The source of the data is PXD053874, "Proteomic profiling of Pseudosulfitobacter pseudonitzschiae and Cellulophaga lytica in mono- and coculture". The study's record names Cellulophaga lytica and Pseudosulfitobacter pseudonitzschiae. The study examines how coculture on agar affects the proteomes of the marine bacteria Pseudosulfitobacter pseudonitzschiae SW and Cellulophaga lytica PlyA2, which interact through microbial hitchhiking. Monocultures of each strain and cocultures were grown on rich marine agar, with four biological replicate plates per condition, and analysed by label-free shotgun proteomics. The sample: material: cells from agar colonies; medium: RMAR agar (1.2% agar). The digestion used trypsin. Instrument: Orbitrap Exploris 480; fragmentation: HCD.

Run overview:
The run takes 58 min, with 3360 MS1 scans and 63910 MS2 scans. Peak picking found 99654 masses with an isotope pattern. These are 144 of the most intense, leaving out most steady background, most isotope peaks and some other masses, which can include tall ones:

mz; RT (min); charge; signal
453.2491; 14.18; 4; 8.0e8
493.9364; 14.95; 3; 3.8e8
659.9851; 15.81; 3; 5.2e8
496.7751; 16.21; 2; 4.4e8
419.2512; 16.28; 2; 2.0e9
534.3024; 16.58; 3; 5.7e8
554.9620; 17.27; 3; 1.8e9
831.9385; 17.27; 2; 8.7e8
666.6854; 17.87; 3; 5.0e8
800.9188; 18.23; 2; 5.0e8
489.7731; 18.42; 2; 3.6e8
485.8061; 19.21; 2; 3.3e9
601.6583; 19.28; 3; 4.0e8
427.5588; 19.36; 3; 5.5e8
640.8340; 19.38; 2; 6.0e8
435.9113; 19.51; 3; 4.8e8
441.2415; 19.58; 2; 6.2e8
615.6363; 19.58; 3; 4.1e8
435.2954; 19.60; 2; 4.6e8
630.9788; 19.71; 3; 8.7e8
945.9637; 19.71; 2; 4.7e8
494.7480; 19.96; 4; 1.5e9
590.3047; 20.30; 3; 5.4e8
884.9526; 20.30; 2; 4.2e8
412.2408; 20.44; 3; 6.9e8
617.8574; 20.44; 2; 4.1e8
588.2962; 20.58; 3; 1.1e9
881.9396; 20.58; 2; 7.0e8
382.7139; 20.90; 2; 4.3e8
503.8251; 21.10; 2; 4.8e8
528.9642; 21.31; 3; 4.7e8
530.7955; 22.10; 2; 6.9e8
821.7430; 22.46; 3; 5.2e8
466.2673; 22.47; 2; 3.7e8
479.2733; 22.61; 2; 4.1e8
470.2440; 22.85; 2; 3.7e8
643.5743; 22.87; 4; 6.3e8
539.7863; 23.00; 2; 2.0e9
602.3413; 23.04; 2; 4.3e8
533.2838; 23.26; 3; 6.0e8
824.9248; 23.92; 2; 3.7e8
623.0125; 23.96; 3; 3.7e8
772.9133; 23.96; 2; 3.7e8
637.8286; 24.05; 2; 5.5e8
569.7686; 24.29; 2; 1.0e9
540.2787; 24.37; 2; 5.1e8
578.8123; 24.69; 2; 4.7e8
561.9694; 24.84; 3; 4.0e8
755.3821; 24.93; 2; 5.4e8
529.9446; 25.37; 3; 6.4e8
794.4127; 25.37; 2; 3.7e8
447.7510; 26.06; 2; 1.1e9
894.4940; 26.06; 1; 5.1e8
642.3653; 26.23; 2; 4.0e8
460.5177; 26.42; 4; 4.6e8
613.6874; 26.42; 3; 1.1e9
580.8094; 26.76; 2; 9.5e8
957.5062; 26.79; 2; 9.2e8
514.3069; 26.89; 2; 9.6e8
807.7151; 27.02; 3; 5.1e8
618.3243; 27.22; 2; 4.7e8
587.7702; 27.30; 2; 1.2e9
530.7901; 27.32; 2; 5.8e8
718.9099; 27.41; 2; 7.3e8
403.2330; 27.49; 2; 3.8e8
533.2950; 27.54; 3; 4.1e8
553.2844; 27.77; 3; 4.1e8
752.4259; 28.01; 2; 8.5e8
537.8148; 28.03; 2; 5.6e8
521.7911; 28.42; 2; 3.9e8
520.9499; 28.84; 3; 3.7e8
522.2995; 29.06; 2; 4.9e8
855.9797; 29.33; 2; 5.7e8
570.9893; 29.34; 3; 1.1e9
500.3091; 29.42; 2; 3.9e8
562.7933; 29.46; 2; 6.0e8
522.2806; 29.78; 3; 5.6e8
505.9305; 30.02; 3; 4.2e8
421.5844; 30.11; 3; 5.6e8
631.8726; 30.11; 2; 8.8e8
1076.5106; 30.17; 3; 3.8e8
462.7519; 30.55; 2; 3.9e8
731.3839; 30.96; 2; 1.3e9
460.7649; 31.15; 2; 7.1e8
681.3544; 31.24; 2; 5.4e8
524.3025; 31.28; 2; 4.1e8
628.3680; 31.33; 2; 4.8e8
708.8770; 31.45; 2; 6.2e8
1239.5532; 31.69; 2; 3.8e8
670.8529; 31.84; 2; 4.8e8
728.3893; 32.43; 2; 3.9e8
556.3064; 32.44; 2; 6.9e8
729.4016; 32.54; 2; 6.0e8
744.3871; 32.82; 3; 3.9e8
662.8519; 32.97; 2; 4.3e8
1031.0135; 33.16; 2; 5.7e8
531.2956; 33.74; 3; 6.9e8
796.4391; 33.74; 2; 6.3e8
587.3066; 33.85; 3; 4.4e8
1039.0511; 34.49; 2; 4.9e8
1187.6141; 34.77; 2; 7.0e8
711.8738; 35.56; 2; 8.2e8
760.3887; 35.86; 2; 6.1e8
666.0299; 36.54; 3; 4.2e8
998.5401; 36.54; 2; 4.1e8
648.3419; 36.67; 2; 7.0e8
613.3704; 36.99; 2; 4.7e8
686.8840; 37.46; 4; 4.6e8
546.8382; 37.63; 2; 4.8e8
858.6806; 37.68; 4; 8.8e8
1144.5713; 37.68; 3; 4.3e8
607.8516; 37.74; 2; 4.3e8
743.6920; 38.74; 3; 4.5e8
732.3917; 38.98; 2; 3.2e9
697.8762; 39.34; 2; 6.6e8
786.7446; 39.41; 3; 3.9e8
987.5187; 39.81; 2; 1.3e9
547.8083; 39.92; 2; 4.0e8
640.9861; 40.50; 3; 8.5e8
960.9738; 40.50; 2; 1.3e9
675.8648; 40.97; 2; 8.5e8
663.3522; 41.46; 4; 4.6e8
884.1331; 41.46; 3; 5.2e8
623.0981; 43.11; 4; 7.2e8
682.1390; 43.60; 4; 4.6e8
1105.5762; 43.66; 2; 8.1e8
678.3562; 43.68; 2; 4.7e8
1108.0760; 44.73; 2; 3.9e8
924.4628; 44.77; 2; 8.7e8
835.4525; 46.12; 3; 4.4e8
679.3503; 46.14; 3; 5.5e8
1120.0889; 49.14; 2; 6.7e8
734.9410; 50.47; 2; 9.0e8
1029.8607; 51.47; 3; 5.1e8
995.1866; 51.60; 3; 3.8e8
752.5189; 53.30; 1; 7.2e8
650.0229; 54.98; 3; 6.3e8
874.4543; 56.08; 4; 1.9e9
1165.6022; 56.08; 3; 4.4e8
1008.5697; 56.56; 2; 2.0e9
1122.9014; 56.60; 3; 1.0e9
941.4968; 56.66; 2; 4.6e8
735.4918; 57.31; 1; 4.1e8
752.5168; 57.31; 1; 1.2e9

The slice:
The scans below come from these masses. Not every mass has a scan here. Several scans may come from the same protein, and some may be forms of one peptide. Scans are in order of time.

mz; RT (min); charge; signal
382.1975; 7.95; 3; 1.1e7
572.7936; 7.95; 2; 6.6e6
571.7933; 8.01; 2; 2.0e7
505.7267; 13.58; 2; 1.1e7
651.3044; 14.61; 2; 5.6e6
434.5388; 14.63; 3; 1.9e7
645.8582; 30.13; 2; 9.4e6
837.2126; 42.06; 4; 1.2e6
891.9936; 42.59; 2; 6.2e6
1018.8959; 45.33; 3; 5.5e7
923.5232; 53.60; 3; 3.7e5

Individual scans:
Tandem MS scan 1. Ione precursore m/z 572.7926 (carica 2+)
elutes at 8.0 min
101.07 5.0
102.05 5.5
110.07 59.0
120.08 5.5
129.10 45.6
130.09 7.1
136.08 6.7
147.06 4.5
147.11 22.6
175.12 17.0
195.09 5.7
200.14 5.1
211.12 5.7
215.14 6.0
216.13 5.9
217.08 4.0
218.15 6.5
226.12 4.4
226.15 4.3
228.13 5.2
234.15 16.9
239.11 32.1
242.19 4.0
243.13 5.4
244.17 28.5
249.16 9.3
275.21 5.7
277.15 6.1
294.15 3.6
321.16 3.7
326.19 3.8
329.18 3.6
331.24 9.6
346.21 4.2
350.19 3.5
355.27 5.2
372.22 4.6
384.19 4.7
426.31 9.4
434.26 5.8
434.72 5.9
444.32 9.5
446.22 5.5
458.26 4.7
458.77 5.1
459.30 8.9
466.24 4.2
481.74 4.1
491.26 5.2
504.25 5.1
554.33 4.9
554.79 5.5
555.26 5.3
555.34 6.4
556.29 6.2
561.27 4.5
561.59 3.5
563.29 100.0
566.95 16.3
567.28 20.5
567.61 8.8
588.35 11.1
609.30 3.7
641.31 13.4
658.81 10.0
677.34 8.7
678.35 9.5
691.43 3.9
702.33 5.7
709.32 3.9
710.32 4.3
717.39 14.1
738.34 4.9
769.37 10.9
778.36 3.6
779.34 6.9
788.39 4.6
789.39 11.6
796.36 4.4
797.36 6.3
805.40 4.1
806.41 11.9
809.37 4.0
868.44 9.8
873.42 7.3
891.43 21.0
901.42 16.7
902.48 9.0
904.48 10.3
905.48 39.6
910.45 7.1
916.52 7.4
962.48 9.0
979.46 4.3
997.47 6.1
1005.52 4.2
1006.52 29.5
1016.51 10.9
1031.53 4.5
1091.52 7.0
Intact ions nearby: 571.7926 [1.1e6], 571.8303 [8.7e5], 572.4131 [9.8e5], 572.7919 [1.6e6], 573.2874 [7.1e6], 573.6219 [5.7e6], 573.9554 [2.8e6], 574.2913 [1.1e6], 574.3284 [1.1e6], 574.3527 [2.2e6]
Identified fragments:
147.11: y1 +K
234.15: y2 +S
434.26: y4 +SL
677.34: y7 +GGE
805.40: y8 +Q
904.48: y9 +V
1005.52: y10 +T
239.11: b2 +HT
466.24: b4 +VQ
709.32: b7 +GGE
796.36: b8 +S
129.10: y1-H2O
130.09: y1-NH3
216.13: y2-H2O
788.39: y8-NH3
778.36: b8-H2O
891.43: b9-H2O
446.22: b9-H2O++
979.46: b10-NH3
211.12: a2
329.18: internal TVQ
101.07: imm. Q
102.05: imm. E
110.07: imm. H
678.35: y7 13C
710.32: b7 13C
789.39: y8-NH3 13C
797.36: b8 13C
806.41: y8 13C
905.48: y9 13C
1006.52: y10 13C
Ranking:
1. HTVQGGESLSK as its M+2 isotope [fairly high]

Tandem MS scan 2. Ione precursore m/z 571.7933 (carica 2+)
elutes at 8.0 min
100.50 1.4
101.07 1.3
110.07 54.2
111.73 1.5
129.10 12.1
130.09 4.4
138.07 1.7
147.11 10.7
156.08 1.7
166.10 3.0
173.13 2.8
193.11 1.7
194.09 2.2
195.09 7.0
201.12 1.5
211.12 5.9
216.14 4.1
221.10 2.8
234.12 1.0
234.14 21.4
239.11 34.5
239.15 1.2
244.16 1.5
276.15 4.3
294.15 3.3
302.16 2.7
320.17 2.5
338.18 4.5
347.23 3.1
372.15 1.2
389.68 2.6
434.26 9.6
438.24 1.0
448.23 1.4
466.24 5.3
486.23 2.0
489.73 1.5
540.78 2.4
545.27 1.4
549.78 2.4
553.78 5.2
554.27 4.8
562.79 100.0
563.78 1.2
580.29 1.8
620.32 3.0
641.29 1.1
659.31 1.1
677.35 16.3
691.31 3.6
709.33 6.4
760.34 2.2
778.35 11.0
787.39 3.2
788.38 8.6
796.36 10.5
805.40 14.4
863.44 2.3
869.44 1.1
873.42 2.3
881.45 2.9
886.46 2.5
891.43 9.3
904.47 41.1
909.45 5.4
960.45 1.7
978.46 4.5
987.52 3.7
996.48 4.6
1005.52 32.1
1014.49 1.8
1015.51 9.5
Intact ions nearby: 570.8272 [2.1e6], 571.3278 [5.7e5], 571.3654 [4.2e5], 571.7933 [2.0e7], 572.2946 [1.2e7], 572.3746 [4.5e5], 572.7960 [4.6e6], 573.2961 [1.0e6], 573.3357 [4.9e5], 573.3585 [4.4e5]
Identified fragments:
147.11: y1 +K
234.14: y2 +S
347.23: y3 +L
434.26: y4 +S
620.32: y6 +GE
677.35: y7 +G
805.40: y8 +Q
904.47: y9 +V
1005.52: y10 +T
239.11: b2 +HT
338.18: b3 +V
466.24: b4 +Q
580.29: b6 +GG
709.33: b7 +E
796.36: b8 +S
909.45: b9 +L
996.48: b10 +S
129.10: y1-H2O
130.09: y1-NH3
216.14: y2-H2O
787.39: y8-H2O
788.38: y8-NH3
886.46: y9-H2O
987.52: y10-H2O
221.10: b2-H2O
320.17: b3-H2O
448.23: b4-H2O
691.31: b7-H2O
778.35: b8-H2O
389.68: b8-H2O++
891.43: b9-H2O
978.46: b10-H2O
489.73: b10-H2O++
211.12: a2
438.24: a4
881.45: a9
562.79: precursor-H2O++
173.13: internal TV-CO
201.12: internal TV
372.15: internal QGGE
101.07: imm. Q
110.07: imm. H
Ranking:
1. HTVQGGESLSK [high]

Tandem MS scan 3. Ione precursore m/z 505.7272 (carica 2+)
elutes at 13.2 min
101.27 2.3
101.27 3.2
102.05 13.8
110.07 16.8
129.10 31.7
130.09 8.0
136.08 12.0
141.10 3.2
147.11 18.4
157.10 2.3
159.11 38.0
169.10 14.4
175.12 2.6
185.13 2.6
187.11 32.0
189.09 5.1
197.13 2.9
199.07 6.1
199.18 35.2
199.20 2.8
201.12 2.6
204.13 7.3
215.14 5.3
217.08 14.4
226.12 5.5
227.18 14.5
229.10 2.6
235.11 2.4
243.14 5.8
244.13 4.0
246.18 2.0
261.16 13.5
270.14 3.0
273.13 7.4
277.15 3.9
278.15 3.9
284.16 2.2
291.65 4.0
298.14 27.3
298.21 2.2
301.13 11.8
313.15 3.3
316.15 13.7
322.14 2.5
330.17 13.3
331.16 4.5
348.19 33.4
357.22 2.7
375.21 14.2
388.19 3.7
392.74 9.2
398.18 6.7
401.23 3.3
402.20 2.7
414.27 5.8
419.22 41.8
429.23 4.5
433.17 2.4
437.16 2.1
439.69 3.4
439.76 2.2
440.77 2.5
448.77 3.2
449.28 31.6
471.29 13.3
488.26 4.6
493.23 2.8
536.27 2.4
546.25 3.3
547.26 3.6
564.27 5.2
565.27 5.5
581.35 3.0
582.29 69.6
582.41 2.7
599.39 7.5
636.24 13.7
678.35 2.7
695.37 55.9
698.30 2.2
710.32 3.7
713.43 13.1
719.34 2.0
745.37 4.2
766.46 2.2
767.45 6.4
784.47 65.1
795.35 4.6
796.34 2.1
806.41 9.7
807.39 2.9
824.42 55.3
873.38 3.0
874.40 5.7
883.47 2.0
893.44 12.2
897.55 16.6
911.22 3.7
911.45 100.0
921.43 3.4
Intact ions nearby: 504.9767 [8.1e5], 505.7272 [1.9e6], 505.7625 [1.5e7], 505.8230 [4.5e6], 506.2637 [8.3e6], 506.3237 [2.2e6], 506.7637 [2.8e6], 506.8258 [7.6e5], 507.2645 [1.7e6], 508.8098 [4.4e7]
Identified fragments:
147.11: y1 +K
278.15: y2 +M
375.21: y3 +P
547.26: y5 +GD
710.32: y6 +Y
873.38: y7 +Y
301.13: b2 +HY
636.24: b5 +YGD
129.10: y1-H2O
130.09: y1-NH3
273.13: a2
110.07: imm. H
136.08: imm. Y
Ranking:
1. HYYGDPMK [fairly high]
Looks chimeric with: VSELYASNK, 2+, precursor 505.76. Ions: b2 187.11, y2 261.16, b3 316.15, y3 348.19, y4 419.22, b4 429.23, y5 582.29, y6 695.37, y7 824.42, y8 911.45

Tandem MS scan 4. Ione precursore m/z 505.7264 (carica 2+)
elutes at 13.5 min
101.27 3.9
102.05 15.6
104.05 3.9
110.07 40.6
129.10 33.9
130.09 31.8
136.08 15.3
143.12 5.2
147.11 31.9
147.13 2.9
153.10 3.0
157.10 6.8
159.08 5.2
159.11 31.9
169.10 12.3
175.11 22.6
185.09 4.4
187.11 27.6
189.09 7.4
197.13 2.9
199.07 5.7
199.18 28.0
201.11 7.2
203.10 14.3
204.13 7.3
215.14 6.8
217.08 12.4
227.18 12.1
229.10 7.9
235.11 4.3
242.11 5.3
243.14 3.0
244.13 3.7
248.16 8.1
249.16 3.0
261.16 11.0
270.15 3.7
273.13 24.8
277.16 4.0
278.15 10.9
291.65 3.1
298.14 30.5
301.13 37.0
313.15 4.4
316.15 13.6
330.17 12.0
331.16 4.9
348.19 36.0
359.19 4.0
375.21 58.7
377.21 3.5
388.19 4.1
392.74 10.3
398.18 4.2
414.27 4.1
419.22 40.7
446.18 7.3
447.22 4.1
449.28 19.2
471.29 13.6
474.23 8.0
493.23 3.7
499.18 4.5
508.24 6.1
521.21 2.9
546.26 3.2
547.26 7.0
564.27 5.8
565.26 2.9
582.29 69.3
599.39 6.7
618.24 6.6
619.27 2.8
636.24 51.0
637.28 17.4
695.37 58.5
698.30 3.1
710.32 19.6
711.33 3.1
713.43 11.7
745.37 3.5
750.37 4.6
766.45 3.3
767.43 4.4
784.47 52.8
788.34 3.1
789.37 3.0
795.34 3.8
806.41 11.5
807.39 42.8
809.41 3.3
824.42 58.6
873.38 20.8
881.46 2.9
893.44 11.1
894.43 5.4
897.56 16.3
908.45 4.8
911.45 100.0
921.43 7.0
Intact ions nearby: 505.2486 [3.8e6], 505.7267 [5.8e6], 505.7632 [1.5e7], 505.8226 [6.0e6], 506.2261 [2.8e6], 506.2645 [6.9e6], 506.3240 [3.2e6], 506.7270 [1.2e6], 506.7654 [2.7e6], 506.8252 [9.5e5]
The same precursor as scan 3 and at about the same time. Recurring here: that scan's b2, b5, y1, y2, y3, y5, y6 and y7.
Identified fragments:
147.11: y1 +K
278.15: y2 +M
375.21: y3 +P
547.26: y5 +GD
710.32: y6 +Y
873.38: y7 +Y
301.13: b2 +HY
521.21: b4 +YG
636.24: b5 +D
129.10: y1-H2O
130.09: y1-NH3
446.18: b3-H2O
618.24: b5-H2O
273.13: a2
499.18: internal YYGD
104.05: imm. M
110.07: imm. H
136.08: imm. Y
Ranking:
1. HYYGDPMK [high]
Looks chimeric with: VSELYASNK, 2+, precursor 505.76. Ions: b2 187.11, y2 261.16, b3 316.15, y3 348.19, y4 419.22, y5 582.29, y6 695.37, b7 750.37, y7 824.42, y8 911.45

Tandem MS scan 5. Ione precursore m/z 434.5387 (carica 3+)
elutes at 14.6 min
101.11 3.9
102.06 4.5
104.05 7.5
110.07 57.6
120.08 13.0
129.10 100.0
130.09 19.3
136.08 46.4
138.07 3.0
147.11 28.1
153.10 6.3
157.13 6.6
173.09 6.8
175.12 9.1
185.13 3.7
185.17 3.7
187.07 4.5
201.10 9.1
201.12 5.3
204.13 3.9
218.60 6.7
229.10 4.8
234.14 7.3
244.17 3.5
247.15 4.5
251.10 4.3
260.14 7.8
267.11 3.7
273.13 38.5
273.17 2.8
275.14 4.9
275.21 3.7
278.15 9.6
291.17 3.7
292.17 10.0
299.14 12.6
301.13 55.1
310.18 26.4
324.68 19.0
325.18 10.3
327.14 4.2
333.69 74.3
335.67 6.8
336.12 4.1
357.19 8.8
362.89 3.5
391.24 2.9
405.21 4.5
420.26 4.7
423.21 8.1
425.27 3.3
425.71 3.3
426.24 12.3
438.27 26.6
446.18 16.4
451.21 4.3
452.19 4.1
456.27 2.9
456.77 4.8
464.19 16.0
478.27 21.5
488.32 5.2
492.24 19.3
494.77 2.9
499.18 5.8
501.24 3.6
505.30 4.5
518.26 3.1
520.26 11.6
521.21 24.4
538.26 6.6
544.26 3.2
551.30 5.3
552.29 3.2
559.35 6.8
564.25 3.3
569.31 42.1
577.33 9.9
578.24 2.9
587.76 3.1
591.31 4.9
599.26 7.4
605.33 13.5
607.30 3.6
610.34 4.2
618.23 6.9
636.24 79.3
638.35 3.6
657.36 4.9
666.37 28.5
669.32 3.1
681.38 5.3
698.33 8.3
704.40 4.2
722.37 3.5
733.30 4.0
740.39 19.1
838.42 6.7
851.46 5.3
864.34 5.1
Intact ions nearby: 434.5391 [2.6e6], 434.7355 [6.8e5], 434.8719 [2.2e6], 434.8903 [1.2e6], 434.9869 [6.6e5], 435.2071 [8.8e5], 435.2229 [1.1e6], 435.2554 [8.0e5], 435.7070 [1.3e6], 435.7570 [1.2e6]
Compared with scan 3, this peptide measures about 291.15 Da heavier. Shared peaks include scan 3's b2, b5 and y1. Moved by the same mass: scan 3's y2 to 569.31 (y4 here), y3 to 666.37 (y5 here), y5 to 838.42 (y7 here).
Identified fragments:
147.11: y1 +K
310.18: y2 +Y
438.27: y3 +K
569.31: y4 +M
666.37: y5 +P
333.69: y5++
838.42: y7 +GD
501.24: y8++ +Y
301.13: b2 +HY
464.19: b3 +Y
521.21: b4 +G
636.24: b5 +D
733.30: b6 +P
864.34: b7 +M
129.10: y1-H2O
130.09: y1-NH3
292.17: y2-H2O
420.26: y3-H2O
551.30: y4-H2O
446.18: b3-H2O
618.23: b5-H2O
273.13: a2
201.10: internal PM-CO
229.10: internal PM
260.14: internal MK
299.14: internal YY-CO
327.14: internal YY
336.12: internal YGD
357.19: internal PMK
423.21: internal MKY
499.18: internal YYGD
520.26: internal PMKY
101.11: imm. K
104.05: imm. M
110.07: imm. H
136.08: imm. Y
Ranking:
1. HYYGDPMKYK [high]

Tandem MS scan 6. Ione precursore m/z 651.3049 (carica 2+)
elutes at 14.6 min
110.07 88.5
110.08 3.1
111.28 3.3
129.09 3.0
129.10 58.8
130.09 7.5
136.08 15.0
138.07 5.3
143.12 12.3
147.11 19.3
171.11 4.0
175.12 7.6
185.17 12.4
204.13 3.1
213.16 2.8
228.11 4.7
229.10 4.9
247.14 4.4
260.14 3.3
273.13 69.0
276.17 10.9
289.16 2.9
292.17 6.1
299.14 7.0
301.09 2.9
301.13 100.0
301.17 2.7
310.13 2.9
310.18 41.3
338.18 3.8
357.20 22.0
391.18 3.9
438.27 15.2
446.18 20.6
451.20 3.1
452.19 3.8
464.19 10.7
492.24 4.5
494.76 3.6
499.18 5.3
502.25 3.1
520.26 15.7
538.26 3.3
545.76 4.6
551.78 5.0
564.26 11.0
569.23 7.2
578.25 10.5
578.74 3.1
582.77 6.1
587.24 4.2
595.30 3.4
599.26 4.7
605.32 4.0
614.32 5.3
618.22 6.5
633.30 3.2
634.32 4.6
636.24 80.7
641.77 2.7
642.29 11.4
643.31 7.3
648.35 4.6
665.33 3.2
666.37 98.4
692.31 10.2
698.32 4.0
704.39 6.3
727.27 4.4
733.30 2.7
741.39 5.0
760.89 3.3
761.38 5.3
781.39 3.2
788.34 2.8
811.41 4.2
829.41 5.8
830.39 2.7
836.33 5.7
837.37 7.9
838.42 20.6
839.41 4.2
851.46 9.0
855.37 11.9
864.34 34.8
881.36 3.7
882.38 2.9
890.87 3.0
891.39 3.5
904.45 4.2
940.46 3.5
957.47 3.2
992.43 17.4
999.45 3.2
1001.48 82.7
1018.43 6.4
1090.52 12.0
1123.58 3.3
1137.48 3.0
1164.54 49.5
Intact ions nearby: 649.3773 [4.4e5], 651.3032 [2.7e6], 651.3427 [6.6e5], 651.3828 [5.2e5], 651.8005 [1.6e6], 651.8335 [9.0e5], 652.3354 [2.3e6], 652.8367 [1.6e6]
The same neutral mass as scan 5, at another charge and at about the same time. Recurring here: that scan's b5, b6, b7, y1, y2, y3, y5 and y7.
Identified fragments:
147.11: y1 +K
310.18: y2 +Y
438.27: y3 +K
666.37: y5 +PM
781.39: y6 +D
838.42: y7 +G
1001.48: y8 +Y
1164.54: y9 +Y
582.77: y9++
301.13: b2 +HY
464.19: b3 +Y
636.24: b5 +GD
733.30: b6 +P
864.34: b7 +M
992.43: b8 +K
578.25: b9++ +Y
129.10: y1-H2O
130.09: y1-NH3
292.17: y2-H2O
446.18: b3-H2O
1137.48: b9-H2O
273.13: a2
229.10: internal PM
260.14: internal MK
357.20: internal PMK
499.18: internal YYGD
520.26: internal PMKY
110.07: imm. H
136.08: imm. Y
Ranking:
1. HYYGDPMKYK [high]

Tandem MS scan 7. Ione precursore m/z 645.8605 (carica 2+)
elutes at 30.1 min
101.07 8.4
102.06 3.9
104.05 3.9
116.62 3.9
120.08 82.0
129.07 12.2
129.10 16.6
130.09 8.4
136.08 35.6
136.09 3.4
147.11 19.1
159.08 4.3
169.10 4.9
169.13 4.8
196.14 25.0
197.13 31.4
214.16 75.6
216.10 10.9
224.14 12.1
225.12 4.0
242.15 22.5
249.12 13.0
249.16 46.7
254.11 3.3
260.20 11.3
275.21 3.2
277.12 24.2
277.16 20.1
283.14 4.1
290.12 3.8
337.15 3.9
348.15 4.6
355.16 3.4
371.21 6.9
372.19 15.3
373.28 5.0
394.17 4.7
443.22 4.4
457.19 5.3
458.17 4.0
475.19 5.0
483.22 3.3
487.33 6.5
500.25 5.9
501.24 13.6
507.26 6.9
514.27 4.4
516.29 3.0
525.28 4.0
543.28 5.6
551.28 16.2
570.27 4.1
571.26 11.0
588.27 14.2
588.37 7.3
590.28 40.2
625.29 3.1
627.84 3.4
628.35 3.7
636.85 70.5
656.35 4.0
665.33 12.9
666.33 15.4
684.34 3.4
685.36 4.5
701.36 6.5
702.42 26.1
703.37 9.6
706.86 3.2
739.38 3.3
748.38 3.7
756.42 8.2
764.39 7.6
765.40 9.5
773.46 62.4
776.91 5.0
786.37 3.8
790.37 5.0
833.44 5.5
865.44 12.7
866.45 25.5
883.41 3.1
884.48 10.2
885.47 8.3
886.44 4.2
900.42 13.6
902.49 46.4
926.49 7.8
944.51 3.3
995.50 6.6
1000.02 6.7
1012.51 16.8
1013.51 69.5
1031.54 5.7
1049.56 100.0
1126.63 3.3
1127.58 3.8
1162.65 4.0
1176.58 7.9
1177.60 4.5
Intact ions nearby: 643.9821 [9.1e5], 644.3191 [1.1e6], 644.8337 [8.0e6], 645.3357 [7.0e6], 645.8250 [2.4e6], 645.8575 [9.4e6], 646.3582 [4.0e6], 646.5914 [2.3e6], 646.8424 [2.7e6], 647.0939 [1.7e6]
Identified fragments:
147.11: y1 +K
260.20: y2 +L
373.28: y3 +L
487.33: y4 +N
588.37: y5 +T
702.42: y6 +N
773.46: y7 +A
902.49: y8 +E
1049.56: y9 +F
525.28: y9++
1162.65: y10 +I
242.15: b2 +QI
129.10: y1-H2O
130.09: y1-NH3
756.42: y7-NH3
884.48: y8-H2O
885.47: y8-NH3
1031.54: y9-H2O
224.14: b2-H2O
225.12: b2-NH3
371.21: b3-H2O
372.19: b3-NH3
500.25: b4-H2O
501.24: b4-NH3
900.42: b8-H2O
1013.51: b9-H2O
1127.58: b10-NH3
101.07: a1
214.16: a2
636.85: precursor-H2O++
216.10: internal NT
249.12: internal FE-CO
277.12: internal FE
348.15: internal FEA
443.22: internal NTNL
102.06: imm. E
120.08: imm. F
Ranking:
1. QIFEANTNLLK [high]
Looks chimeric with: IYFTVNPSGYK, 2+, precursor 644.83. Ions: b2 277.16, y5 551.28, y6 665.33, y7 764.39, y8 865.44, y9 1012.51

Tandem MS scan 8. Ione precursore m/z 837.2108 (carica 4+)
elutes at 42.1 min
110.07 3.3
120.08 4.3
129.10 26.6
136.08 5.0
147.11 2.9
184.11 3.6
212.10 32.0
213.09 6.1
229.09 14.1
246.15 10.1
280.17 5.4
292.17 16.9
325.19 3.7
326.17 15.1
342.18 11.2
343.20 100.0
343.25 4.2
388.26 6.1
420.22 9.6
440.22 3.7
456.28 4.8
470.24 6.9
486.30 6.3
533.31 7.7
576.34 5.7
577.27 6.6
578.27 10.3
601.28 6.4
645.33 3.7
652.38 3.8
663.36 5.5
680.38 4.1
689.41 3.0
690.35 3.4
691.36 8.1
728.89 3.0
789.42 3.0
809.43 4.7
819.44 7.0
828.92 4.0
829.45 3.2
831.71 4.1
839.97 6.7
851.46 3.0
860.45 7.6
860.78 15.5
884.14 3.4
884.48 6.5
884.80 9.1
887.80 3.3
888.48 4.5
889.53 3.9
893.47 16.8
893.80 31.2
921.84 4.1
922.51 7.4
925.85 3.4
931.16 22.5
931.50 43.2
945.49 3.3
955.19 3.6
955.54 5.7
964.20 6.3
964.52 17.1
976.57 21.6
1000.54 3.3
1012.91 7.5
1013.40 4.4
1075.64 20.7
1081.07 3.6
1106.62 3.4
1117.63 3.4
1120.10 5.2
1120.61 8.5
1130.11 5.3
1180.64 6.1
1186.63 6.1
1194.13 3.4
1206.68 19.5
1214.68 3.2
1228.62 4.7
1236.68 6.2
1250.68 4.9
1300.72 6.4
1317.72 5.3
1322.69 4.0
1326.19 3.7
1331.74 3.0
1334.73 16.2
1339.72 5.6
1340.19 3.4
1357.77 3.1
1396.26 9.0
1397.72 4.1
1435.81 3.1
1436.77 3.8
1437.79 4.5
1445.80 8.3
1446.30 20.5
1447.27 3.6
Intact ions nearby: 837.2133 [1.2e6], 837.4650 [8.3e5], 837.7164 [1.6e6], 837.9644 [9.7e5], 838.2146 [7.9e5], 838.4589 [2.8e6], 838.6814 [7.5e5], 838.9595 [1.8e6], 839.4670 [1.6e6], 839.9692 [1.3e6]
Identified fragments:
246.15: y2 +NL
343.20: y3 +P
456.28: y4 +I
1357.77: y12
292.17: b2 +YK
420.22: b3 +Q
533.31: b4 +I
680.38: b5 +F
809.43: b6 +E
1322.69: b11
945.49: b16++
1120.10: b19++ +VIH
860.45: b22+++ +PDQ
1339.72: b23++ +V
893.47: b23+++
1396.26: b24++ +L
931.16: b24+++
1445.80: b25++ +V
964.20: b25+++
325.19: y3-H2O
326.17: y3-NH3
1117.63: y20-NH3++
663.36: b5-NH3
1436.77: b25-H2O++
440.22: internal PDQV
110.07: imm. H
120.08: imm. F
136.08: imm. Y
860.78: b22+++ 13C
893.80: b23+++ 13C
931.50: b24+++ 13C
1120.61: b19++ 13C
1446.30: b25++ 13C
Ranking:
1. YKQIFEANTNLLKNPDVIHPDQVLVIPNL [high]

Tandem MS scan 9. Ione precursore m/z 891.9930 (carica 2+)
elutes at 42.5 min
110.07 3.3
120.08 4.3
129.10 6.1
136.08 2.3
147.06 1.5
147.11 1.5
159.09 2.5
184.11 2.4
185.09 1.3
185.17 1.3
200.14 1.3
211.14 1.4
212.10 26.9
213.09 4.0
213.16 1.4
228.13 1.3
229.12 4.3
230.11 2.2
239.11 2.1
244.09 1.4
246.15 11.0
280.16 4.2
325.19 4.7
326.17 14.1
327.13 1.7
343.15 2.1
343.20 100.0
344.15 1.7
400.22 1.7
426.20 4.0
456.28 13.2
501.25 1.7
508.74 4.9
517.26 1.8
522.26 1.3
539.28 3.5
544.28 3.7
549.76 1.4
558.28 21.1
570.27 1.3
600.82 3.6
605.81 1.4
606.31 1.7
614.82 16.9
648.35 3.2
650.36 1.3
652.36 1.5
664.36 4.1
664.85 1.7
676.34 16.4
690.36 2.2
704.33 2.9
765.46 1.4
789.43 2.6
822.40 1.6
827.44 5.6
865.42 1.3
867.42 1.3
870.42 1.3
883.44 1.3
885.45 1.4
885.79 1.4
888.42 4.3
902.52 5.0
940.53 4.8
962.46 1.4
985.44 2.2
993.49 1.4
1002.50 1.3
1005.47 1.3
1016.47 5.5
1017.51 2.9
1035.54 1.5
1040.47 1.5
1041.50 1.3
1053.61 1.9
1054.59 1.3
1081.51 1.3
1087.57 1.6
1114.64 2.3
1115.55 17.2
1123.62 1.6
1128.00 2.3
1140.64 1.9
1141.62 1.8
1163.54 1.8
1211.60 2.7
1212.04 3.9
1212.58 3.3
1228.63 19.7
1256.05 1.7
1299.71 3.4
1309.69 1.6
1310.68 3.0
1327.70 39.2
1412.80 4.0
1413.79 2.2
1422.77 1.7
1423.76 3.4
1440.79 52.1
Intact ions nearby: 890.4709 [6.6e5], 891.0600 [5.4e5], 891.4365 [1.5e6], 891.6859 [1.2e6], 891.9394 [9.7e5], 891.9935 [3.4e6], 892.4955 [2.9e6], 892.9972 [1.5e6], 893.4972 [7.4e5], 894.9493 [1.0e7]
Relative to scan 8, this peptide measures about 1562.84 Da lighter. Shared peaks include that scan's y2, y3 and y4. Shifted by that mass, divided by the ion's charge: scan 8's b24++ to 614.82 (b11++ here).
Identified fragments:
246.15: y2 +NL
343.20: y3 +P
456.28: y4 +I
212.10: b2 +NP
327.13: b3 +D
426.20: b4 +V
539.28: b5 +I
676.34: b6 +H
888.42: b8 +PD
508.74: b9++ +Q
1115.55: b10 +V
558.28: b10++
1228.63: b11 +L
614.82: b11++
1327.70: b12 +V
664.36: b12++
1440.79: b13 +I
228.13: y2-H2O
229.12: y2-NH3
325.19: y3-H2O
326.17: y3-NH3
522.26: b5-NH3
549.76: b10-NH3++
1211.60: b11-NH3
605.81: b11-H2O++
606.31: b11-NH3++
1309.69: b12-H2O
1310.68: b12-NH3
1422.77: b13-H2O
1423.76: b13-NH3
184.11: a2
648.35: a6
1299.71: a12
185.09: internal PD-CO
185.17: internal VI-CO
211.14: internal IP
213.09: internal PD
213.16: internal VI
244.09: internal DQ
652.36: internal PDQVLV
110.07: imm. H
Ranking:
1. NPDVIHPDQVLVIPNL [high]

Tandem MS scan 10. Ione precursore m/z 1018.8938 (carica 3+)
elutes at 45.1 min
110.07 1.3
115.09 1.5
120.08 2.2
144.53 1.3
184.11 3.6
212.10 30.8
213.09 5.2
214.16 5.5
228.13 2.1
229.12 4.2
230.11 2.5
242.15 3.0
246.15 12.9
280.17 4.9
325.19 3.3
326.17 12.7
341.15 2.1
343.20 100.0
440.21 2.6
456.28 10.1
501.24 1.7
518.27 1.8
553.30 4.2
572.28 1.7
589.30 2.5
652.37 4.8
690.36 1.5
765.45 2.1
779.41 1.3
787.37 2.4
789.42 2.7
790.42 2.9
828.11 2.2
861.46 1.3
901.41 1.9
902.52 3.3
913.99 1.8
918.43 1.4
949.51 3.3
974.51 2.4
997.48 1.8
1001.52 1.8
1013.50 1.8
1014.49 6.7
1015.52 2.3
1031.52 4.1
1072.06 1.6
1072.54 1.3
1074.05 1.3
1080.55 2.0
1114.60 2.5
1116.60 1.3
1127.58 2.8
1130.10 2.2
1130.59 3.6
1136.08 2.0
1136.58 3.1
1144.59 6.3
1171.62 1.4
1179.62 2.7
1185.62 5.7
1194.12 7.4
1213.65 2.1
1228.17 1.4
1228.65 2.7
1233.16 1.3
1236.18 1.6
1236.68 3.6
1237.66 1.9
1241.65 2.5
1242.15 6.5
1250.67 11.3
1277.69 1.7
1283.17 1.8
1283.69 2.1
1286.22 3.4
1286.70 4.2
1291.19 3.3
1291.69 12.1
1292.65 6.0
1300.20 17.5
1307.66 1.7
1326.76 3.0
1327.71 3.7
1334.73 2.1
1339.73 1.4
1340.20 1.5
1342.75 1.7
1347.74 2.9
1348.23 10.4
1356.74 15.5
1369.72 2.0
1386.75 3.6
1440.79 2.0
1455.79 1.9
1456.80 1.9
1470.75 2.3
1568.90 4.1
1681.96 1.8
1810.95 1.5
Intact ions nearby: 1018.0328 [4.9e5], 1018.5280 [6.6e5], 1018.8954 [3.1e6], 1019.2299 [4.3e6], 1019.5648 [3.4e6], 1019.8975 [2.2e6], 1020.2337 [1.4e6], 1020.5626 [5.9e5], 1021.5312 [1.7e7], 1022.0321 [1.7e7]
Relative to scan 8, this peptide measures about 291.15 Da lighter. The peaks in common include that scan's y2, y3 and y4. Moved by the same mass, divided by the ion's charge: that scan's b6 to 518.27 (b4 here), b11 to 1031.52 (b9 here), b19++ to 974.51 (b17++ here), b23++ to 1194.12 (b21++ here), b24++ to 1250.67 (b22++ here).
Identified fragments:
246.15: y2 +NL
343.20: y3 +P
456.28: y4 +I
242.15: b2 +QI
518.27: b4 +FE
589.30: b5 +A
918.43: b8 +NTN
1031.52: b9 +L
1144.59: b10 +L
1386.75: b12 +KN
1810.95: b16
974.51: b17++ +H
1080.55: b19++ +PD
1194.12: b21++ +QV
1250.67: b22++ +L
1300.20: b23++ +V
1356.74: b24++ +I
228.13: y2-H2O
229.12: y2-NH3
325.19: y3-H2O
326.17: y3-NH3
501.24: b4-NH3
572.28: b5-NH3
787.37: b7-NH3
901.41: b8-NH3
1013.50: b9-H2O
1014.49: b9-NH3
1127.58: b10-NH3
1369.72: b12-NH3
1072.06: b19-NH3++
1136.08: b20-NH3++
1185.62: b21-NH3++
1241.65: b22-H2O++
1242.15: b22-NH3++
1291.19: b23-H2O++
1291.69: b23-NH3++
1347.74: b24-H2O++
1348.23: b24-NH3++
214.16: a2
184.11: internal NP-CO
212.10: internal NP
213.09: internal PD
341.15: internal PDQ
440.21: internal PDQV
553.30: internal PDQVL
652.37: internal PDQVLV
110.07: imm. H
120.08: imm. F
1136.58: b20-NH3++ 13C
Ranking:
1. QIFEANTNLLKNPDVIHPDQVLVIPNL [high]

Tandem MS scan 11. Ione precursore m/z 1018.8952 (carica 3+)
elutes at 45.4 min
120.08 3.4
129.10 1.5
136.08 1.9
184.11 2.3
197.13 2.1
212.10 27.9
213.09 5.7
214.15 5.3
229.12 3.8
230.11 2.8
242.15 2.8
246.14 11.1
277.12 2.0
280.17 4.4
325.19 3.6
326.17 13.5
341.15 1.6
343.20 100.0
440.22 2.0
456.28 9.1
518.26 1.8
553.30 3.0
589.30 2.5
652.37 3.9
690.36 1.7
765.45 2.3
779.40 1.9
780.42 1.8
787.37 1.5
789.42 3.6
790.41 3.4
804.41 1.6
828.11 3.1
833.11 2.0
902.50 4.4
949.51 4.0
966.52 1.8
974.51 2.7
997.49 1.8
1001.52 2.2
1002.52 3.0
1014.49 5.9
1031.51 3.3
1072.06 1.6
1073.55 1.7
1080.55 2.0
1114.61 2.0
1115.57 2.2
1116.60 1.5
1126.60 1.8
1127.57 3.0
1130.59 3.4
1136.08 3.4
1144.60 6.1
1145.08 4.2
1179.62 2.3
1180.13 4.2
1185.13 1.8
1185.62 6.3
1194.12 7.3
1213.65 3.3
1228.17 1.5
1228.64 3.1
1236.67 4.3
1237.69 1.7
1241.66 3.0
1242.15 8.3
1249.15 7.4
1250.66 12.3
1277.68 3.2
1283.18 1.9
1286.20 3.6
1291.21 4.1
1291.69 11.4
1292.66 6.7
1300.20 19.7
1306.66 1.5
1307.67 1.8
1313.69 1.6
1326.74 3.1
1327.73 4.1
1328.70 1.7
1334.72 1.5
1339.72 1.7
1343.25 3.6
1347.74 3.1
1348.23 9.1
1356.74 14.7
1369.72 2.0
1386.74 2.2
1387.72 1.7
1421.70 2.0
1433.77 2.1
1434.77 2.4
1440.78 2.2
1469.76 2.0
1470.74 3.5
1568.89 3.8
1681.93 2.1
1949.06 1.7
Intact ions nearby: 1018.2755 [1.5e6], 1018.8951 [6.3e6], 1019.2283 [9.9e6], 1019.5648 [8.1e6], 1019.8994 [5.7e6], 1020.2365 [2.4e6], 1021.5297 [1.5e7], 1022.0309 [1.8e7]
Same precursor as scan 10 and at about the same time. Shared peaks include that scan's b19++, b21++, b22++, b23++, b24++, y2, y3 and y4.
Identified fragments:
246.14: y2 +NL
343.20: y3 +P
456.28: y4 +I
242.15: b2 +QI
518.26: b4 +FE
589.30: b5 +A
1031.51: b9
1144.60: b10 +L
1386.74: b12 +KN
974.51: b17++
1080.55: b19++ +PD
1194.12: b21++ +QV
1250.66: b22++ +L
1300.20: b23++ +V
1356.74: b24++ +I
229.12: y2-NH3
325.19: y3-H2O
326.17: y3-NH3
787.37: b7-NH3
1014.49: b9-NH3
1127.57: b10-NH3
1369.72: b12-NH3
1136.08: b20-NH3++
1185.62: b21-NH3++
1241.66: b22-H2O++
1242.15: b22-NH3++
1291.69: b23-NH3++
1347.74: b24-H2O++
1348.23: b24-NH3++
214.15: a2
184.11: internal NP-CO
212.10: internal NP
213.09: internal PD
277.12: internal FE
341.15: internal PDQ
440.22: internal PDQV
553.30: internal PDQVL
652.37: internal PDQVLV
120.08: imm. F
Ranking:
1. QIFEANTNLLKNPDVIHPDQVLVIPNL [high]

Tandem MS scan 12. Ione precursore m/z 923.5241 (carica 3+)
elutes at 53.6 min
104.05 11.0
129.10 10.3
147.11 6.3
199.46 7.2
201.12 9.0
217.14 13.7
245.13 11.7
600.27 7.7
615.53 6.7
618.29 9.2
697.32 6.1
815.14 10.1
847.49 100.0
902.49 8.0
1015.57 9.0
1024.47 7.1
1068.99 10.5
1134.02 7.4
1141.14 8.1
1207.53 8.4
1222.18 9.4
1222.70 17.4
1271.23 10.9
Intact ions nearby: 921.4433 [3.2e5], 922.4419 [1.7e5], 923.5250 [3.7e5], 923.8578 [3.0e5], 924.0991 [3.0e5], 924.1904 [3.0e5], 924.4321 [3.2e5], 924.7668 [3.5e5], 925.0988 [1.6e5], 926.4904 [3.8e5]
Identified fragments: none
Ranking: unidentified

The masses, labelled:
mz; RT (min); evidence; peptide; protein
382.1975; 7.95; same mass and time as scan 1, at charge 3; HTVQGGESLSK as its M+2 isotope; Peptidoglycan-binding lysin domain protein (F0RGI9)
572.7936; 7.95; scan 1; HTVQGGESLSK as its M+2 isotope; Peptidoglycan-binding lysin domain protein (F0RGI9)
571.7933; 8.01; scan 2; HTVQGGESLSK; Peptidoglycan-binding lysin domain protein (F0RGI9)
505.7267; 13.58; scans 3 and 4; HYYGDPMK; Peptidoglycan-binding lysin domain protein (F0RGI9)
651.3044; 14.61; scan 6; HYYGDPMKYK; Peptidoglycan-binding lysin domain protein (F0RGI9)
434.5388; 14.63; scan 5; HYYGDPMKYK; Peptidoglycan-binding lysin domain protein (F0RGI9)
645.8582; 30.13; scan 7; QIFEANTNLLK; Peptidoglycan-binding lysin domain protein (F0RGI9)
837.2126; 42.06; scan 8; YKQIFEANTNLLKNPDVIHPDQVLVIPNL; Peptidoglycan-binding lysin domain protein (F0RGI9)
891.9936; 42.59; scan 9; NPDVIHPDQVLVIPNL; Peptidoglycan-binding lysin domain protein (F0RGI9)
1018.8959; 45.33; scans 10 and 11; QIFEANTNLLKNPDVIHPDQVLVIPNL; Peptidoglycan-binding lysin domain protein (F0RGI9)
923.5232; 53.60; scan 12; not assigned; -

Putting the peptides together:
- Scans 1, 2, 3, 4, 5, 6, 7, 8, 9, 10 and 11: 7 peptides of Peptidoglycan-binding lysin domain protein (Celly_0179, F0RGI9). These scans cover residues 76-86 and 90-126 of its 126 residues.